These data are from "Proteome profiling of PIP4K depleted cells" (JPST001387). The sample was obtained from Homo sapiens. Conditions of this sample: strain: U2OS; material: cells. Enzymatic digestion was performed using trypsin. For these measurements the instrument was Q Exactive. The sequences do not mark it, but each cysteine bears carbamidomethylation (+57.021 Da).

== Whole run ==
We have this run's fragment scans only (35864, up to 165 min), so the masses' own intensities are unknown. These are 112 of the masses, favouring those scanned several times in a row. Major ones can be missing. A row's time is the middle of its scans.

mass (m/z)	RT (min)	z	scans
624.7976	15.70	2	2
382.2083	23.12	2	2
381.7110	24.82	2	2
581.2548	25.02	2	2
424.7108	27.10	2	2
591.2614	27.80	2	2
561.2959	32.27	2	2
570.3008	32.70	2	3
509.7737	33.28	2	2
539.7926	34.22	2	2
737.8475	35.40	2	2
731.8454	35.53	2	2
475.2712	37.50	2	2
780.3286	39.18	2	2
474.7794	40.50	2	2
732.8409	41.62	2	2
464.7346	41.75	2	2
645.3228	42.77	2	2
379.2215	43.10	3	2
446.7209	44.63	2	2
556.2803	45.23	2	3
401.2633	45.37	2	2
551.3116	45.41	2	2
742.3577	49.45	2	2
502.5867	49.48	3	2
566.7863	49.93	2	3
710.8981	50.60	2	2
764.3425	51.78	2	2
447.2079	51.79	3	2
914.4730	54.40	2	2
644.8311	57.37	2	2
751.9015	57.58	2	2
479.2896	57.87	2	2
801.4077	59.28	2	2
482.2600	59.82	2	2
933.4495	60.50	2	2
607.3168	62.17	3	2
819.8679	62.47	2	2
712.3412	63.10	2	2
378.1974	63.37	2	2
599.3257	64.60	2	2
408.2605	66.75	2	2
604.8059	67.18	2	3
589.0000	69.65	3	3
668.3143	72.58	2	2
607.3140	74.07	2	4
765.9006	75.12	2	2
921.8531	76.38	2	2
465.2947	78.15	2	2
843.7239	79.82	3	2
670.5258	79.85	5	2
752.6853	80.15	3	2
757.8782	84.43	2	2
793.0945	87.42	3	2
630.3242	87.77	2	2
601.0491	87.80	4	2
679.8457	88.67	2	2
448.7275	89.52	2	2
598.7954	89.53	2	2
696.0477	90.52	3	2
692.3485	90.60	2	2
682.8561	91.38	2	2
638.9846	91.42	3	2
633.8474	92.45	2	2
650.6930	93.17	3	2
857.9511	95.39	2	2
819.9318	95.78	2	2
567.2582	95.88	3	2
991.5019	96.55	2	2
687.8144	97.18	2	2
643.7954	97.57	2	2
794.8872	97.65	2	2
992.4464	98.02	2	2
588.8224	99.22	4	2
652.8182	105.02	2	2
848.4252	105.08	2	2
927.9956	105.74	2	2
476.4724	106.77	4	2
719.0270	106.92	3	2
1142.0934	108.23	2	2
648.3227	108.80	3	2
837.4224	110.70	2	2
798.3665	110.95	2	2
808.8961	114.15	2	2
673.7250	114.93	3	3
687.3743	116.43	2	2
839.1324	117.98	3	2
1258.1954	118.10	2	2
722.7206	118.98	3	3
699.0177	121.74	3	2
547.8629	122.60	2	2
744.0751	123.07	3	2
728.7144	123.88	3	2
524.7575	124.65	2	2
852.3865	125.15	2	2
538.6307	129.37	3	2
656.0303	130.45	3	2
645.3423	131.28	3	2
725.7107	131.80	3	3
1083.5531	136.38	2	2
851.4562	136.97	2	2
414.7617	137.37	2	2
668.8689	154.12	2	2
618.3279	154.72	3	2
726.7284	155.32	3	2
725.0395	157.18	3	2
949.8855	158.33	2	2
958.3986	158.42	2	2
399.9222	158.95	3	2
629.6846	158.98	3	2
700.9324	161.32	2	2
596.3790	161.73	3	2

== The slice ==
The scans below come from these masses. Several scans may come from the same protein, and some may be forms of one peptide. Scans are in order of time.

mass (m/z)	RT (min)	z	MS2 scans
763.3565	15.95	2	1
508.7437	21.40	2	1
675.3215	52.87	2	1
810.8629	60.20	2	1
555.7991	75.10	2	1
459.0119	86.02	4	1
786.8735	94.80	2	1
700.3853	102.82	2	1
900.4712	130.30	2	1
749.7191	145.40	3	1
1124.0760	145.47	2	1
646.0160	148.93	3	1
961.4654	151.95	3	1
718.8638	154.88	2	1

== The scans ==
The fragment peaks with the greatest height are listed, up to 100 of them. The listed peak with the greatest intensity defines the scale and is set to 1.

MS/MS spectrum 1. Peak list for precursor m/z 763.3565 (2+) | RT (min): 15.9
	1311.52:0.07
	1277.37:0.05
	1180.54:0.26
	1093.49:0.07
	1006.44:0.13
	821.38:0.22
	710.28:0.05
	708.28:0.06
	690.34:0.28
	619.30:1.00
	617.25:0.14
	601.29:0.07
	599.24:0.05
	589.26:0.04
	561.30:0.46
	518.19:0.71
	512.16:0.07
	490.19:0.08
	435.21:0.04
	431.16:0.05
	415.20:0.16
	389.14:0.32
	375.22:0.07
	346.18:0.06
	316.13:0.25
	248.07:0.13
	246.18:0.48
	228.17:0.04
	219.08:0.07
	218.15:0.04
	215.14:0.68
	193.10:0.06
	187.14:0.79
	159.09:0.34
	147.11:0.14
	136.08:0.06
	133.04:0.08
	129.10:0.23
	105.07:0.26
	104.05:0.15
Likeliest peptide: TLMSSGQMAPSSSNK
Match probability: 99%
Source protein: Proteasome adapter and scaffold protein ECM29 (ECPAS, Q5VYK3)
Explained peaks: 147.11: y1, 435.21: y4, 619.30: y6, 690.34: y7, 821.38: y8, 1006.44: y10, 1093.49: y11, 1180.54: y12, 215.14: b2, 346.18: b3, 129.10: y1-H2O, 601.29: y6-H2O, 415.20: b4-H2O, 187.14: a2, 219.08: MS internal, 104.05: M immonium

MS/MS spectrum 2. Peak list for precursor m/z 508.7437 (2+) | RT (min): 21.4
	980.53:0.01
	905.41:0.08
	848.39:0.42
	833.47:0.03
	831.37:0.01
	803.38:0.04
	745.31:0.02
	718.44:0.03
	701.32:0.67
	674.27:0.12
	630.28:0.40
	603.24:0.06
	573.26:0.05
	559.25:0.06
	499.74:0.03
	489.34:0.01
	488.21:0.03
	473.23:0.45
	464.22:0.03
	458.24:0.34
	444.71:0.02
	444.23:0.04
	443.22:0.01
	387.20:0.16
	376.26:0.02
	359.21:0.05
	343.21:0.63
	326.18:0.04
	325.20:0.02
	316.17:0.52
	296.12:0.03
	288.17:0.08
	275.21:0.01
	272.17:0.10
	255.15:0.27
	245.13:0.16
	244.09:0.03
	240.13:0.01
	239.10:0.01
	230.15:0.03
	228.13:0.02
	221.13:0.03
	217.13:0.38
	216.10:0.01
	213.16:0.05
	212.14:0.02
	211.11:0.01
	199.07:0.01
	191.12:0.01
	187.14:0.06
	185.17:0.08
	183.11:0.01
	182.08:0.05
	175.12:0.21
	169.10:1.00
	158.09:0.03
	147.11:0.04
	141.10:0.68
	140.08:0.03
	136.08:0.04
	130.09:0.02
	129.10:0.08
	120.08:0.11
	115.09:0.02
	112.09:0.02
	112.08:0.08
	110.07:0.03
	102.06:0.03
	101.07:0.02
Likeliest peptide: (+43.01)-SLAPM(+15.99)DAPR
Match probability: 85%
Competing matches: something else 15%
Source protein: Kelch-like protein 9 (KLHL9, Q9P2J3) (or a close relative)
Explained peaks: 175.12: y1, 272.17: y2, 343.21: y3, 458.24: y4, 559.25: b5, 674.27: b6, 158.09: y1-NH3, 255.15: y2-NH3, 325.20: y3-H2O, 326.18: y3-NH3, 499.74: parent-H2O 2+, 112.09: R-NH3 immonium

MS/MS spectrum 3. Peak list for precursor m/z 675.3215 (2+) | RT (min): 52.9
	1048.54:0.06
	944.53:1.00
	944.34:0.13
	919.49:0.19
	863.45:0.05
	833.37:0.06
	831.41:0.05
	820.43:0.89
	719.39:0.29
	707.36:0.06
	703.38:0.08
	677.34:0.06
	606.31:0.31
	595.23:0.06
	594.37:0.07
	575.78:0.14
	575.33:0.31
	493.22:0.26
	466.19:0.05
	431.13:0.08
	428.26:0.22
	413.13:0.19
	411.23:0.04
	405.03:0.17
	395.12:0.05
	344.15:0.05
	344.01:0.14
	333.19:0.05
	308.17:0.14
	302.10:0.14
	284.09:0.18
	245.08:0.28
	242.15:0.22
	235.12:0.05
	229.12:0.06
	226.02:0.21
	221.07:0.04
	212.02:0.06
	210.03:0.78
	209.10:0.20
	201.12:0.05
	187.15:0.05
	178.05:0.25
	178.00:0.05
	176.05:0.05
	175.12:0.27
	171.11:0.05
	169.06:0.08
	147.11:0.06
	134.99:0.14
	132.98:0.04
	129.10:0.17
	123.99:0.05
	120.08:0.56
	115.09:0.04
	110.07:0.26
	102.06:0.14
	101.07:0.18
Likeliest peptide: EGDEVTLICSAR
Match probability: 99%
Source protein: Basal cell adhesion molecule (BCAM, P50895)
Explained peaks: 175.12: y1, 333.19: y3, 493.22: y4, 606.31: y5, 719.39: y6, 820.43: y7, 919.49: y8, 1048.54: y9, 302.10: b3, 431.13: b4, 169.06: b2-H2O, 284.09: b3-H2O, 413.13: b4-H2O, 102.06: a1, 344.15: DEV internal

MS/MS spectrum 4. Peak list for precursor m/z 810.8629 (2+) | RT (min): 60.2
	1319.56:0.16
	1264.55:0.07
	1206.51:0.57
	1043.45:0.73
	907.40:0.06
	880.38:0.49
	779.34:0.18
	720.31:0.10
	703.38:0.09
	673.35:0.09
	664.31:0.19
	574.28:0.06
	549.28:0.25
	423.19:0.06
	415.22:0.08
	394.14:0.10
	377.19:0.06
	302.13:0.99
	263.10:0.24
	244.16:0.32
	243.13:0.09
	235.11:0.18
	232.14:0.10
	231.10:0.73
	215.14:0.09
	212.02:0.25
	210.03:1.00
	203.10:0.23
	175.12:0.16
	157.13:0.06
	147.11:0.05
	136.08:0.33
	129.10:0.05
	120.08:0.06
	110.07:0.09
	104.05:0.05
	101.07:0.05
Likeliest peptide: TEALYYTDDTAMAR
Match probability: 99%
Source protein: ADP-ribosylhydrolase ARH3 (ADPRS, Q9NX46)
Explained peaks: 175.12: y1, 377.19: y3, 549.28: y5, 664.31: y6, 779.34: y7, 880.38: y8, 1043.45: y9, 1206.51: y10, 231.10: b2, 302.13: b3, 415.22: b4, 203.10: a2, 104.05: M immonium, 136.08: Y immonium

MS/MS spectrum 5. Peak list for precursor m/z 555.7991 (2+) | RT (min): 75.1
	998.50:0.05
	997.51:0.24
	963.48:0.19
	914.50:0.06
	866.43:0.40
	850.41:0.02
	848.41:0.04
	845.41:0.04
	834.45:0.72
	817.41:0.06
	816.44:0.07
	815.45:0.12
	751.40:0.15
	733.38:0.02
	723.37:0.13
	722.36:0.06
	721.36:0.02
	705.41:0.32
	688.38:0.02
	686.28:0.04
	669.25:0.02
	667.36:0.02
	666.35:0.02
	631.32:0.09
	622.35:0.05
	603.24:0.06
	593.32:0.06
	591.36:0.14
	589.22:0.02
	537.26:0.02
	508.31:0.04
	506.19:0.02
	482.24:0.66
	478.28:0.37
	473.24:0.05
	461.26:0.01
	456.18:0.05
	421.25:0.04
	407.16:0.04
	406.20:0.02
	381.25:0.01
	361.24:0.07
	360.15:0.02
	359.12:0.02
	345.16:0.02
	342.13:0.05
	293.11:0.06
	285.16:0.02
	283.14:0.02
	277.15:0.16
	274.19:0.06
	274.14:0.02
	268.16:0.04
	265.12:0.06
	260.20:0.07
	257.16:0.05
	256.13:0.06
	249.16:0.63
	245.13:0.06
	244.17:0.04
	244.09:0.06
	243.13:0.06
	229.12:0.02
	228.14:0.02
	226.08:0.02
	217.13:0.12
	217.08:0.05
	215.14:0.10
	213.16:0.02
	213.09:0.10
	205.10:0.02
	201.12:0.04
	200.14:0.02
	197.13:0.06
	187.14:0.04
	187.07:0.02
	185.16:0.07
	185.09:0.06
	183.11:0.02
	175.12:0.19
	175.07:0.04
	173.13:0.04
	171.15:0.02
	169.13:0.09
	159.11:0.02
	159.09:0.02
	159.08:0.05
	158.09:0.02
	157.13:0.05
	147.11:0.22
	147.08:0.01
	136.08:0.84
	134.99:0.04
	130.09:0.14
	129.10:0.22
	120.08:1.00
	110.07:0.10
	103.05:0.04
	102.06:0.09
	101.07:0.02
Likeliest peptide: LYENLGFVR
Match probability: 99%
Source protein: N-alpha-acetyltransferase 30 (NAA30, Q147X3)
Explained peaks: 175.12: y1, 274.19: y2, 421.25: y3, 478.28: y4, 591.36: y5, 705.41: y6, 834.45: y7, 997.51: y8, 277.15: b2, 406.20: b3, 158.09: y1-NH3, 257.16: y2-NH3, 688.38: y6-NH3, 816.44: y7-H2O, 249.16: a2, 200.14: NL-CO internal, 205.10: GF internal, 226.08: EN-H2O internal, 228.14: NL internal, 244.09: EN internal, 265.12: YE-CO internal, 285.16: NLG internal, 293.11: YE internal, 407.16: YEN internal, 102.06: E immonium, 120.08: F immonium, 136.08: Y immonium
Probably co-isolated: FPDENFTLK [z=2] - 147.11: y1, 245.13: b2, 260.20: y2, 360.15: b3, 361.24: y3, 508.31: y4, 603.24: b5, 751.40: y6, 866.43: y7, 963.48: y8

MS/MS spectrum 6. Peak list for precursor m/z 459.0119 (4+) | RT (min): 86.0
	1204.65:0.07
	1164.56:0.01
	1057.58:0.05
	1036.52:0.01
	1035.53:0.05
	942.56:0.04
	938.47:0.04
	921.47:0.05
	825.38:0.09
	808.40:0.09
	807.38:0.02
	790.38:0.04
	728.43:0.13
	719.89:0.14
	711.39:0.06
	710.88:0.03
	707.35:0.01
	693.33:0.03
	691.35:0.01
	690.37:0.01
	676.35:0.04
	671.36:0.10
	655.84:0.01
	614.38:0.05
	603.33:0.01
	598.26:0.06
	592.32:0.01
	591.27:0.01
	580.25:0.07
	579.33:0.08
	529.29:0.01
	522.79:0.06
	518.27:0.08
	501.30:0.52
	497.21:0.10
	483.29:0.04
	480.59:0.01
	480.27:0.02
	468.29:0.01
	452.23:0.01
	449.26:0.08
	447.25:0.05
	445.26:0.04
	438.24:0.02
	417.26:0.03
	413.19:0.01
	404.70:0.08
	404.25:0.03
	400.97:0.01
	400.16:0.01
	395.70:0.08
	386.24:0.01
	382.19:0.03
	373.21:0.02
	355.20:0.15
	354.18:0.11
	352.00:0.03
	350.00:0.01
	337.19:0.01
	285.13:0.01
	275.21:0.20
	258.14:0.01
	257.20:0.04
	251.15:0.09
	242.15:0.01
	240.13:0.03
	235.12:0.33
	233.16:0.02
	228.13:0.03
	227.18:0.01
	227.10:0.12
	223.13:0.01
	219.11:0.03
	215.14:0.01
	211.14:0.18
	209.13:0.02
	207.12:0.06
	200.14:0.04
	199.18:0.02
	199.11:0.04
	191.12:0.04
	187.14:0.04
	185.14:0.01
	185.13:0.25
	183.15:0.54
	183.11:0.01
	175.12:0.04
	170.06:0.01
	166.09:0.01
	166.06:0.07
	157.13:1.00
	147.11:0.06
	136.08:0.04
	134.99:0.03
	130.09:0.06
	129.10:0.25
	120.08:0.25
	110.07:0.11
Likeliest peptide: ALPLPHFDTINLPEKK
Match probability: 99%
Source protein: Targeting protein for Xklp2 (TPX2, Q9ULW0)
Explained peaks: 147.11: y1, 275.21: y2, 404.25: y3, 501.30: y4, 251.15: y4 2+, 614.38: y5, 728.43: y6, 942.56: y8, 1057.58: y9, 529.29: y9 2+, 1204.65: y10, 671.36: y11 2+, 719.89: y12 2+, 480.27: y12 3+, 185.13: b2, 129.10: y1-H2O, 130.09: y1-NH3, 257.20: y2-H2O, 386.24: y3-H2O, 483.29: y4-H2O, 242.15: y4-H2O 2+, 711.39: y6-NH3, 710.88: y12-H2O 2+, 157.13: a2, 183.15: LP-CO internal, 187.14: TI-CO internal, 199.11: PE-CO internal, 200.14: IN-CO internal, 207.12: PH-CO internal, 211.14: LP internal, 215.14: TI internal, 227.10: PE internal, 228.13: IN internal, 235.12: PH internal, 240.13: EK-H2O internal, 258.14: EK internal, 285.13: HF internal, 337.19: PEK-H2O internal, 355.20: PEK internal, 382.19: PHF internal, 400.16: HFD internal, 445.26: PLPH internal, 497.21: PHFD internal, 592.32: PLPHF internal, 598.26: PHFDT internal, 707.35: PLPHFD internal, 110.07: H immonium, 120.08: F immonium

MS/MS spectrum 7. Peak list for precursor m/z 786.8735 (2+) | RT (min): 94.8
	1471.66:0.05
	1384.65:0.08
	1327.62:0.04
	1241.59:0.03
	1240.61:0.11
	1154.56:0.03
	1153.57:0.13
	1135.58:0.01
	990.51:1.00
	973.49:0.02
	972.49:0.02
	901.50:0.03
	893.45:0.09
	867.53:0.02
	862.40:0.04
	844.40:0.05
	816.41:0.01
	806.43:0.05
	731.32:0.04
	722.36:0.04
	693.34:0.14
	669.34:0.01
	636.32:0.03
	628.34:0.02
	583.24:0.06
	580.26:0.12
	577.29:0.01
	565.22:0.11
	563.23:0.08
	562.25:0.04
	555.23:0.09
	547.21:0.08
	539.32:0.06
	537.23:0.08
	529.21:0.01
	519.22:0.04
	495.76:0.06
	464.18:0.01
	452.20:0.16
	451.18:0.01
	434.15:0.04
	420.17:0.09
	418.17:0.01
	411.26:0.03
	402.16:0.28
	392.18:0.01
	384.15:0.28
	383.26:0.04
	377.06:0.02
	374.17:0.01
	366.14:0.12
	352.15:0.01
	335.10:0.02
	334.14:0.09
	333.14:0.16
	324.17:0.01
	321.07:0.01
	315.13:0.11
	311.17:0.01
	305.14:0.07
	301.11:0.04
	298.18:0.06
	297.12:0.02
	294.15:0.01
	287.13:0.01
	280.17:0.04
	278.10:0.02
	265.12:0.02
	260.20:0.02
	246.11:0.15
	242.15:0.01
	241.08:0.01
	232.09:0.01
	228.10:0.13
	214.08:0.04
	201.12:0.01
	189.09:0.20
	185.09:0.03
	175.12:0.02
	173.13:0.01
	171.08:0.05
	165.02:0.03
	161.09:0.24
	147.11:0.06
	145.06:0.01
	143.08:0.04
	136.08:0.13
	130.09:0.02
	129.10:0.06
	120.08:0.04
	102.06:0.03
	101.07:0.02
Likeliest peptide: ASSSPGRGGSSEPGSPR
Match probability: 90%
Source protein: Achaete-scute homolog 2 (ASCL2, Q99929)
Explained peaks: 175.12: y1, 1240.61: y13, 1327.62: y14, 246.11: b3, 333.14: b4, 844.40: b10, 228.10: b3-H2O, 315.13: b4-H2O, 305.14: a4, 102.06: E immonium

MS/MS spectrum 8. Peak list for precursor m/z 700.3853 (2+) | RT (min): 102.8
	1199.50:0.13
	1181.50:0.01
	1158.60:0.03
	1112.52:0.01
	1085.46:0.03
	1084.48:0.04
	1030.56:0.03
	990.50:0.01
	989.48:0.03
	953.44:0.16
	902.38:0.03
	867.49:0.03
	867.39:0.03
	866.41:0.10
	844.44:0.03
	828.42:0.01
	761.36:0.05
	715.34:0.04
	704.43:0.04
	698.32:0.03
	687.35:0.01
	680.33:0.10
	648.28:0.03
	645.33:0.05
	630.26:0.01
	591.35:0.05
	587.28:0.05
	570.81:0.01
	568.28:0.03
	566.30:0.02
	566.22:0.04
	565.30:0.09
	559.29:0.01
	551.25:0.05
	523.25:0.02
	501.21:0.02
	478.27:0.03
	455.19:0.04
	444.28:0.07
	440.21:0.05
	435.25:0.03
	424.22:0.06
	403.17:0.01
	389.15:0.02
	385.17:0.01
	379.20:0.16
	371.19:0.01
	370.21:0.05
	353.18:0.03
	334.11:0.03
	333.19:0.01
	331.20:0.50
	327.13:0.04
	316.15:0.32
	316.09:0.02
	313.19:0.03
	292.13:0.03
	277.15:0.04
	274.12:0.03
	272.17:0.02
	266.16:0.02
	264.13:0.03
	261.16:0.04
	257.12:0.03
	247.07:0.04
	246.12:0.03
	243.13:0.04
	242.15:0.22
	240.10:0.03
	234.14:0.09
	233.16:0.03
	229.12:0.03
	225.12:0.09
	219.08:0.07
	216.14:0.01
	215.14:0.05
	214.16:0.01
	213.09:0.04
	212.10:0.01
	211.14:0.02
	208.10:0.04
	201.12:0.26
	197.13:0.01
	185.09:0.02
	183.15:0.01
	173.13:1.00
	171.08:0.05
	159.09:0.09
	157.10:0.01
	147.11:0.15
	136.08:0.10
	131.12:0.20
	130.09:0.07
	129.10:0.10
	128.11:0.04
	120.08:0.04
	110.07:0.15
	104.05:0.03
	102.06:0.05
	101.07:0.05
Likeliest peptide: LQQYYIFIPSK
Match probability: 99%
Source protein: Probable ATP-dependent RNA helicase DDX47 (DDX47, Q9H0S4)
Explained peaks: 147.11: y1, 234.14: y2, 331.20: y3, 444.28: y4, 591.35: y5, 704.43: y6, 867.49: y7, 1030.56: y8, 242.15: b2, 370.21: b3, 129.10: y1-H2O, 130.09: y1-NH3, 216.14: y2-H2O, 313.19: y3-H2O, 570.81: y9-H2O 2+, 225.12: b2-NH3, 353.18: b3-NH3, 214.16: a2, 424.22: YIF internal, 440.21: YYI internal, 455.19: QYY internal, 568.28: QYYI internal, 587.28: YYIF internal, 101.07: Q immonium, 120.08: F immonium, 136.08: Y immonium
Probably co-isolated: SIDMSWDSVTMK [z=2] - 201.12: b2, 316.15: b3, 379.20: y3, 478.27: y4, 565.30: y5, 680.33: y6, 866.41: y7, 953.44: y8, 1084.48: y9, 1199.50: y10

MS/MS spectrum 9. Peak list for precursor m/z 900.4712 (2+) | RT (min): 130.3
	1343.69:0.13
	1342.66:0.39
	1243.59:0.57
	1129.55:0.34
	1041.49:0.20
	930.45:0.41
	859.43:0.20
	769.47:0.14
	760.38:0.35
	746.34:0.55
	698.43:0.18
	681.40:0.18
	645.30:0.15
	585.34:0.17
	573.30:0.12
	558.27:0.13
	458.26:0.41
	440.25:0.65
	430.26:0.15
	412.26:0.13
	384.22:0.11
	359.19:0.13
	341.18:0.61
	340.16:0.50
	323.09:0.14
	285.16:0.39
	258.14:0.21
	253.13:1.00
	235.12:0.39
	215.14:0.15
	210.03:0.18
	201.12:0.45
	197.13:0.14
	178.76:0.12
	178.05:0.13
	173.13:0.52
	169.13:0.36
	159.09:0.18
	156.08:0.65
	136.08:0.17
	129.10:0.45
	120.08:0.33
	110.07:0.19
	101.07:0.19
Likeliest peptide: SLTGVVNAQALTSAFSPH
Match probability: 98%
Source protein: D-3-phosphoglycerate dehydrogenase (PHGDH, O43175)
Explained peaks: 156.08: y1, 253.13: y2, 340.16: y3, 558.27: y5, 645.30: y6, 746.34: y7, 859.43: y8, 930.45: y9, 1129.55: y11, 1243.59: y12, 1342.66: y13, 201.12: b2, 359.19: b4, 458.26: b5, 235.12: y2-H2O, 1041.49: y10-NH3, 341.18: b4-H2O, 440.25: b5-H2O, 173.13: a2, 430.26: a5, 197.13: LT-H2O internal, 215.14: LT internal, 258.14: TGV internal, 285.16: VNA internal, 384.22: VVNA internal, 101.07: Q immonium, 110.07: H immonium, 120.08: F immonium

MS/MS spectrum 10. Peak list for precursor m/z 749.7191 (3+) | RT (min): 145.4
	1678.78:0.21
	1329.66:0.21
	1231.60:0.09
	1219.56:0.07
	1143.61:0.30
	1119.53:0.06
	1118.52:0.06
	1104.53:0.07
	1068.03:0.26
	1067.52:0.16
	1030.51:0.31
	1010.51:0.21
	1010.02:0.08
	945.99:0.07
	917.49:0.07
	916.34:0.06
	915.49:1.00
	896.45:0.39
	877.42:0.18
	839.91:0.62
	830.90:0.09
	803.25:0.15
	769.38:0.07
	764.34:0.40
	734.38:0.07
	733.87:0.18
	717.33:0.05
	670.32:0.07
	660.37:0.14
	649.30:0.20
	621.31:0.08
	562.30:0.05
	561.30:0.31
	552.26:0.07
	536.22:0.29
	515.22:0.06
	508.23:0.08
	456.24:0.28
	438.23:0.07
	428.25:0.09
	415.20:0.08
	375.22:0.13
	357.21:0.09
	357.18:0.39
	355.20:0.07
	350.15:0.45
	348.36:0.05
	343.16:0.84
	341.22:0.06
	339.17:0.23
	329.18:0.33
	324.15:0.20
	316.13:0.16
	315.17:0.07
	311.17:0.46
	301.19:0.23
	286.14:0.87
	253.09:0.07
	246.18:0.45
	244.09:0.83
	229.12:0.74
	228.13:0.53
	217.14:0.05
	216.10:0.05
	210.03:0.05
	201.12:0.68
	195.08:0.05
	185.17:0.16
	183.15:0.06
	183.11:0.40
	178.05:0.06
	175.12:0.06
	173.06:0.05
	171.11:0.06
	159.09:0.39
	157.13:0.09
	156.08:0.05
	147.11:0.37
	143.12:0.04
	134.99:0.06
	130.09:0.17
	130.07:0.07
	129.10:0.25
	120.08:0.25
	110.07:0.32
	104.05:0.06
Likeliest peptide: IDGAVIPDHWLDPSAVWEVK
Match probability: 99%
Source protein: DNA ligase 1 (LIG1, P18858)
Explained peaks: 147.11: y1, 246.18: y2, 375.22: y3, 561.30: y4, 660.37: y5, 915.49: y8, 1030.51: y9, 1143.61: y10, 1329.66: y11, 733.87: y12 2+, 839.91: y14 2+, 896.45: y15 2+, 945.99: y16 2+, 1010.02: y18 2+, 1067.52: y19 2+, 229.12: b2, 286.14: b3, 357.18: b4, 456.24: b5, 1104.53: b10, 129.10: y1-H2O, 130.09: y1-NH3, 357.21: y3-H2O, 830.90: y14-H2O 2+, 339.17: b4-H2O, 438.23: b5-H2O, 201.12: a2, 329.18: a4, 428.25: a5, 143.12: AV-CO internal, 171.11: AV internal, 173.06: DG internal, 228.13: GAV internal, 244.09: DGA internal, 253.09: DH internal, 316.13: WE internal, 324.15: HW internal, 341.22: GAVI internal, 343.16: DGAV internal, 350.15: PDH internal, 355.20: PSAV internal, 415.20: WLD internal, 536.22: PDHW internal, 552.26: DHWL internal, 649.30: PDHWL internal, 670.32: PSAVWE internal, 764.34: PDHWLD internal, 110.07: H immonium, 159.09: W immonium

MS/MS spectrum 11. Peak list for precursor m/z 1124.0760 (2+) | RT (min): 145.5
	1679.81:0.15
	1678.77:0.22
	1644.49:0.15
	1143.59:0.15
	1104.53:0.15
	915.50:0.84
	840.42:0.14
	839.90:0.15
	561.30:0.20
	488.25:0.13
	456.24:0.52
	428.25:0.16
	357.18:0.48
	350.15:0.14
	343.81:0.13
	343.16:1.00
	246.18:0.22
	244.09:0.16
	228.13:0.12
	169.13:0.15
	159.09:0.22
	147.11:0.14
Same neutral mass as scan 10, in a different charge state and at about the same time. Shared peaks include that scan's b5, b10, y1, y2, y4, y8, y10 and y14 2+.
Likeliest peptide: IDGAVIPDHWLDPSAVWEVK
Match probability: 90%
Source protein: DNA ligase 1 (LIG1, P18858)
Explained peaks: 147.11: y1, 246.18: y2, 561.30: y4, 915.50: y8, 1143.59: y10, 839.90: y14 2+, 357.18: b4, 456.24: b5, 1104.53: b10, 428.25: a5, 228.13: GAV internal, 343.16: DGAV internal, 350.15: PDH internal, 159.09: W immonium

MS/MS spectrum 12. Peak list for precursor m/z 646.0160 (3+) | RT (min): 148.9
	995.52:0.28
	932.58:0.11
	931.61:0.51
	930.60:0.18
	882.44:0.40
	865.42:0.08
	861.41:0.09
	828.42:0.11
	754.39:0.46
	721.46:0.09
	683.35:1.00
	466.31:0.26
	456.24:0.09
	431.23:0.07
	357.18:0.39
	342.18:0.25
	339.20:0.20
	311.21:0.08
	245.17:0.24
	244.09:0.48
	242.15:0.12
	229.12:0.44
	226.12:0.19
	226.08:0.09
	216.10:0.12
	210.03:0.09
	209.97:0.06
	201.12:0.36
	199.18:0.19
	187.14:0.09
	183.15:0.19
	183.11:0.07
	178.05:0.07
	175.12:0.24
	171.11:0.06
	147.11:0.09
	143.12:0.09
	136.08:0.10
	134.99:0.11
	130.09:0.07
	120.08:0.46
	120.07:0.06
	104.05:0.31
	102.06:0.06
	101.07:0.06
Likeliest peptide: NEIVFPAGILQAPFYTR
Match probability: 99%
Source protein: Endothelin-converting enzyme 1 (ECE1, P42892)
Explained peaks: 175.12: y1, 683.35: y5, 342.18: y5 2+, 754.39: y6, 882.44: y7, 244.09: b2, 357.18: b3, 456.24: b4, 828.42: b8, 865.42: y7-NH3, 226.08: b2-H2O, 216.10: a2, 143.12: GI-CO internal, 171.11: GI internal, 226.12: PAG internal, 242.15: LQ internal, 339.20: PAGI internal, 101.07: Q immonium, 102.06: E immonium, 120.08: F immonium, 136.08: Y immonium

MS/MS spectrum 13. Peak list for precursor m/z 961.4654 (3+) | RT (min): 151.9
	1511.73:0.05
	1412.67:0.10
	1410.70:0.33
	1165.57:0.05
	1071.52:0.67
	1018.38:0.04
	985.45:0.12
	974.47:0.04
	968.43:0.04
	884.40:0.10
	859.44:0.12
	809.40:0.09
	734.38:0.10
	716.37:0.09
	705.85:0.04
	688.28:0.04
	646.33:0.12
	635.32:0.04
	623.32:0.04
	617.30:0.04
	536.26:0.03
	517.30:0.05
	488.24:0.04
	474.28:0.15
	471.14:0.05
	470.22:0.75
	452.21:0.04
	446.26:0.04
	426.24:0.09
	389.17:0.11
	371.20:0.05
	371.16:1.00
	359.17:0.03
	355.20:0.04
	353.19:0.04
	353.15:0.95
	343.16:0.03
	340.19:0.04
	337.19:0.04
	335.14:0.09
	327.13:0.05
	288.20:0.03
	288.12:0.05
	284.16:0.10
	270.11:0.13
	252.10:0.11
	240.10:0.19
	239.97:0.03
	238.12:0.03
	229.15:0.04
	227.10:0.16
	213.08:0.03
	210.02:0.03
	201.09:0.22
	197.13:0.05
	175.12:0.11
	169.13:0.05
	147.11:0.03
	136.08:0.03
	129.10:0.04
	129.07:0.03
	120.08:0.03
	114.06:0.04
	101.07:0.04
Likeliest peptide: (+42.01)-ASSTVPVSAAGSANETPEIPDNVGDWLR
Match probability: 99%
Source protein: Mitochondrial import receptor subunit TOM6 homolog (TOMM6, Q96B49)
Explained peaks: 175.12: y1, 288.20: y2, 474.28: y3, 646.33: y5, 859.44: y7, 974.47: y8, 1071.52: y9, 536.26: y9 2+, 1410.70: y12, 705.85: y12 2+, 1511.73: y13, 985.45: y18 2+, 114.06: b1, 201.09: b2, 288.12: b3, 389.17: b4, 488.24: b5, 270.11: b3-H2O, 371.16: b4-H2O, 470.22: b5-H2O, 101.07: AG-CO internal, 129.07: AG internal, 169.13: VP-CO internal, 197.13: VP internal, 227.10: PE internal, 284.16: PVS internal, 327.13: PDN internal, 340.19: PEI internal, 355.20: PVSA internal, 426.24: PVSAA internal

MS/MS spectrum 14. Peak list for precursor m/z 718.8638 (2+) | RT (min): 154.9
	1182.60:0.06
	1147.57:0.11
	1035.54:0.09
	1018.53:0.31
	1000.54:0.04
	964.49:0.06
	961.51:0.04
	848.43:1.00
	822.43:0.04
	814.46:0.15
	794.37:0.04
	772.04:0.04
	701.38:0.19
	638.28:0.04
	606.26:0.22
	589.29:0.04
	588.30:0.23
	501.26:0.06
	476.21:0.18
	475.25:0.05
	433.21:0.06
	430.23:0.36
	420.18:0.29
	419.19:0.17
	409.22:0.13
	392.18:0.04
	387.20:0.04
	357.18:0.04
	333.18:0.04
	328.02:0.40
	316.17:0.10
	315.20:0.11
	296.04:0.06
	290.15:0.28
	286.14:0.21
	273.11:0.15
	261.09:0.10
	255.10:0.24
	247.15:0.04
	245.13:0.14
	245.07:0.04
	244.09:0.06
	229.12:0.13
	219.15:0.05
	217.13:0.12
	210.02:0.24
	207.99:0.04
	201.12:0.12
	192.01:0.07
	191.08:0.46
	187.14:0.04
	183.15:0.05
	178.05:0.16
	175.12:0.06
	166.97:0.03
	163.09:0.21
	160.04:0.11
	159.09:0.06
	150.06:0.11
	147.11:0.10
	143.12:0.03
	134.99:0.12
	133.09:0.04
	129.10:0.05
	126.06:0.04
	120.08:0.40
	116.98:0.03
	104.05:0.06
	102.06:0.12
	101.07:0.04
Likeliest peptide: STETGIAVEMRSR
Match probability: 75%
Competing matches: something else 25%
Source protein: Regulating synaptic membrane exocytosis protein 3 (RIMS3, Q9UJD0), if the peptide is right
Explained peaks: 175.12: y1, 848.43: y7, 961.51: y8, 1018.53: y9, 476.21: b5, 589.29: b6, 588.30: b11 2+, 245.13: y2-NH3, 1000.54: y9-H2O, 501.26: y9-NH3 2+, 102.06: E immonium, 104.05: M immonium

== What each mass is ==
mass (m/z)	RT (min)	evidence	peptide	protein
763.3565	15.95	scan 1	TLMSSGQMAPSSSNK	ECPAS
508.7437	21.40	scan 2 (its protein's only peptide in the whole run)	(+43.01)-SLAPM(+15.99)DAPR	KLHL9 (or a close relative) (rests on one peptide)
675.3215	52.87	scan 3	EGDEVTLICSAR	BCAM
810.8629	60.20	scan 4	TEALYYTDDTAMAR	ADPRS
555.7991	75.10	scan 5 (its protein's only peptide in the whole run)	LYENLGFVR	NAA30 (rests on one peptide)
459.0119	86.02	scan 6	ALPLPHFDTINLPEKK	TPX2
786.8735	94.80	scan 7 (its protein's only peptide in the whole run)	ASSSPGRGGSSEPGSPR	ASCL2 (rests on one peptide)
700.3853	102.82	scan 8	LQQYYIFIPSK	DDX47
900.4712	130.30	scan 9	SLTGVVNAQALTSAFSPH	PHGDH
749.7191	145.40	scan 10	IDGAVIPDHWLDPSAVWEVK	LIG1
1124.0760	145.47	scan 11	IDGAVIPDHWLDPSAVWEVK	LIG1
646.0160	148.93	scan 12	NEIVFPAGILQAPFYTR	ECE1
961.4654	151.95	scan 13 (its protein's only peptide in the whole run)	(+42.01)-ASSTVPVSAAGSANETPEIPDNVGDWLR	TOMM6 (rests on one peptide)
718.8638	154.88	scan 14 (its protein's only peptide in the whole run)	STETGIAVEMRSR (uncertain)	RIMS3, if the peptide is right (rests on one peptide)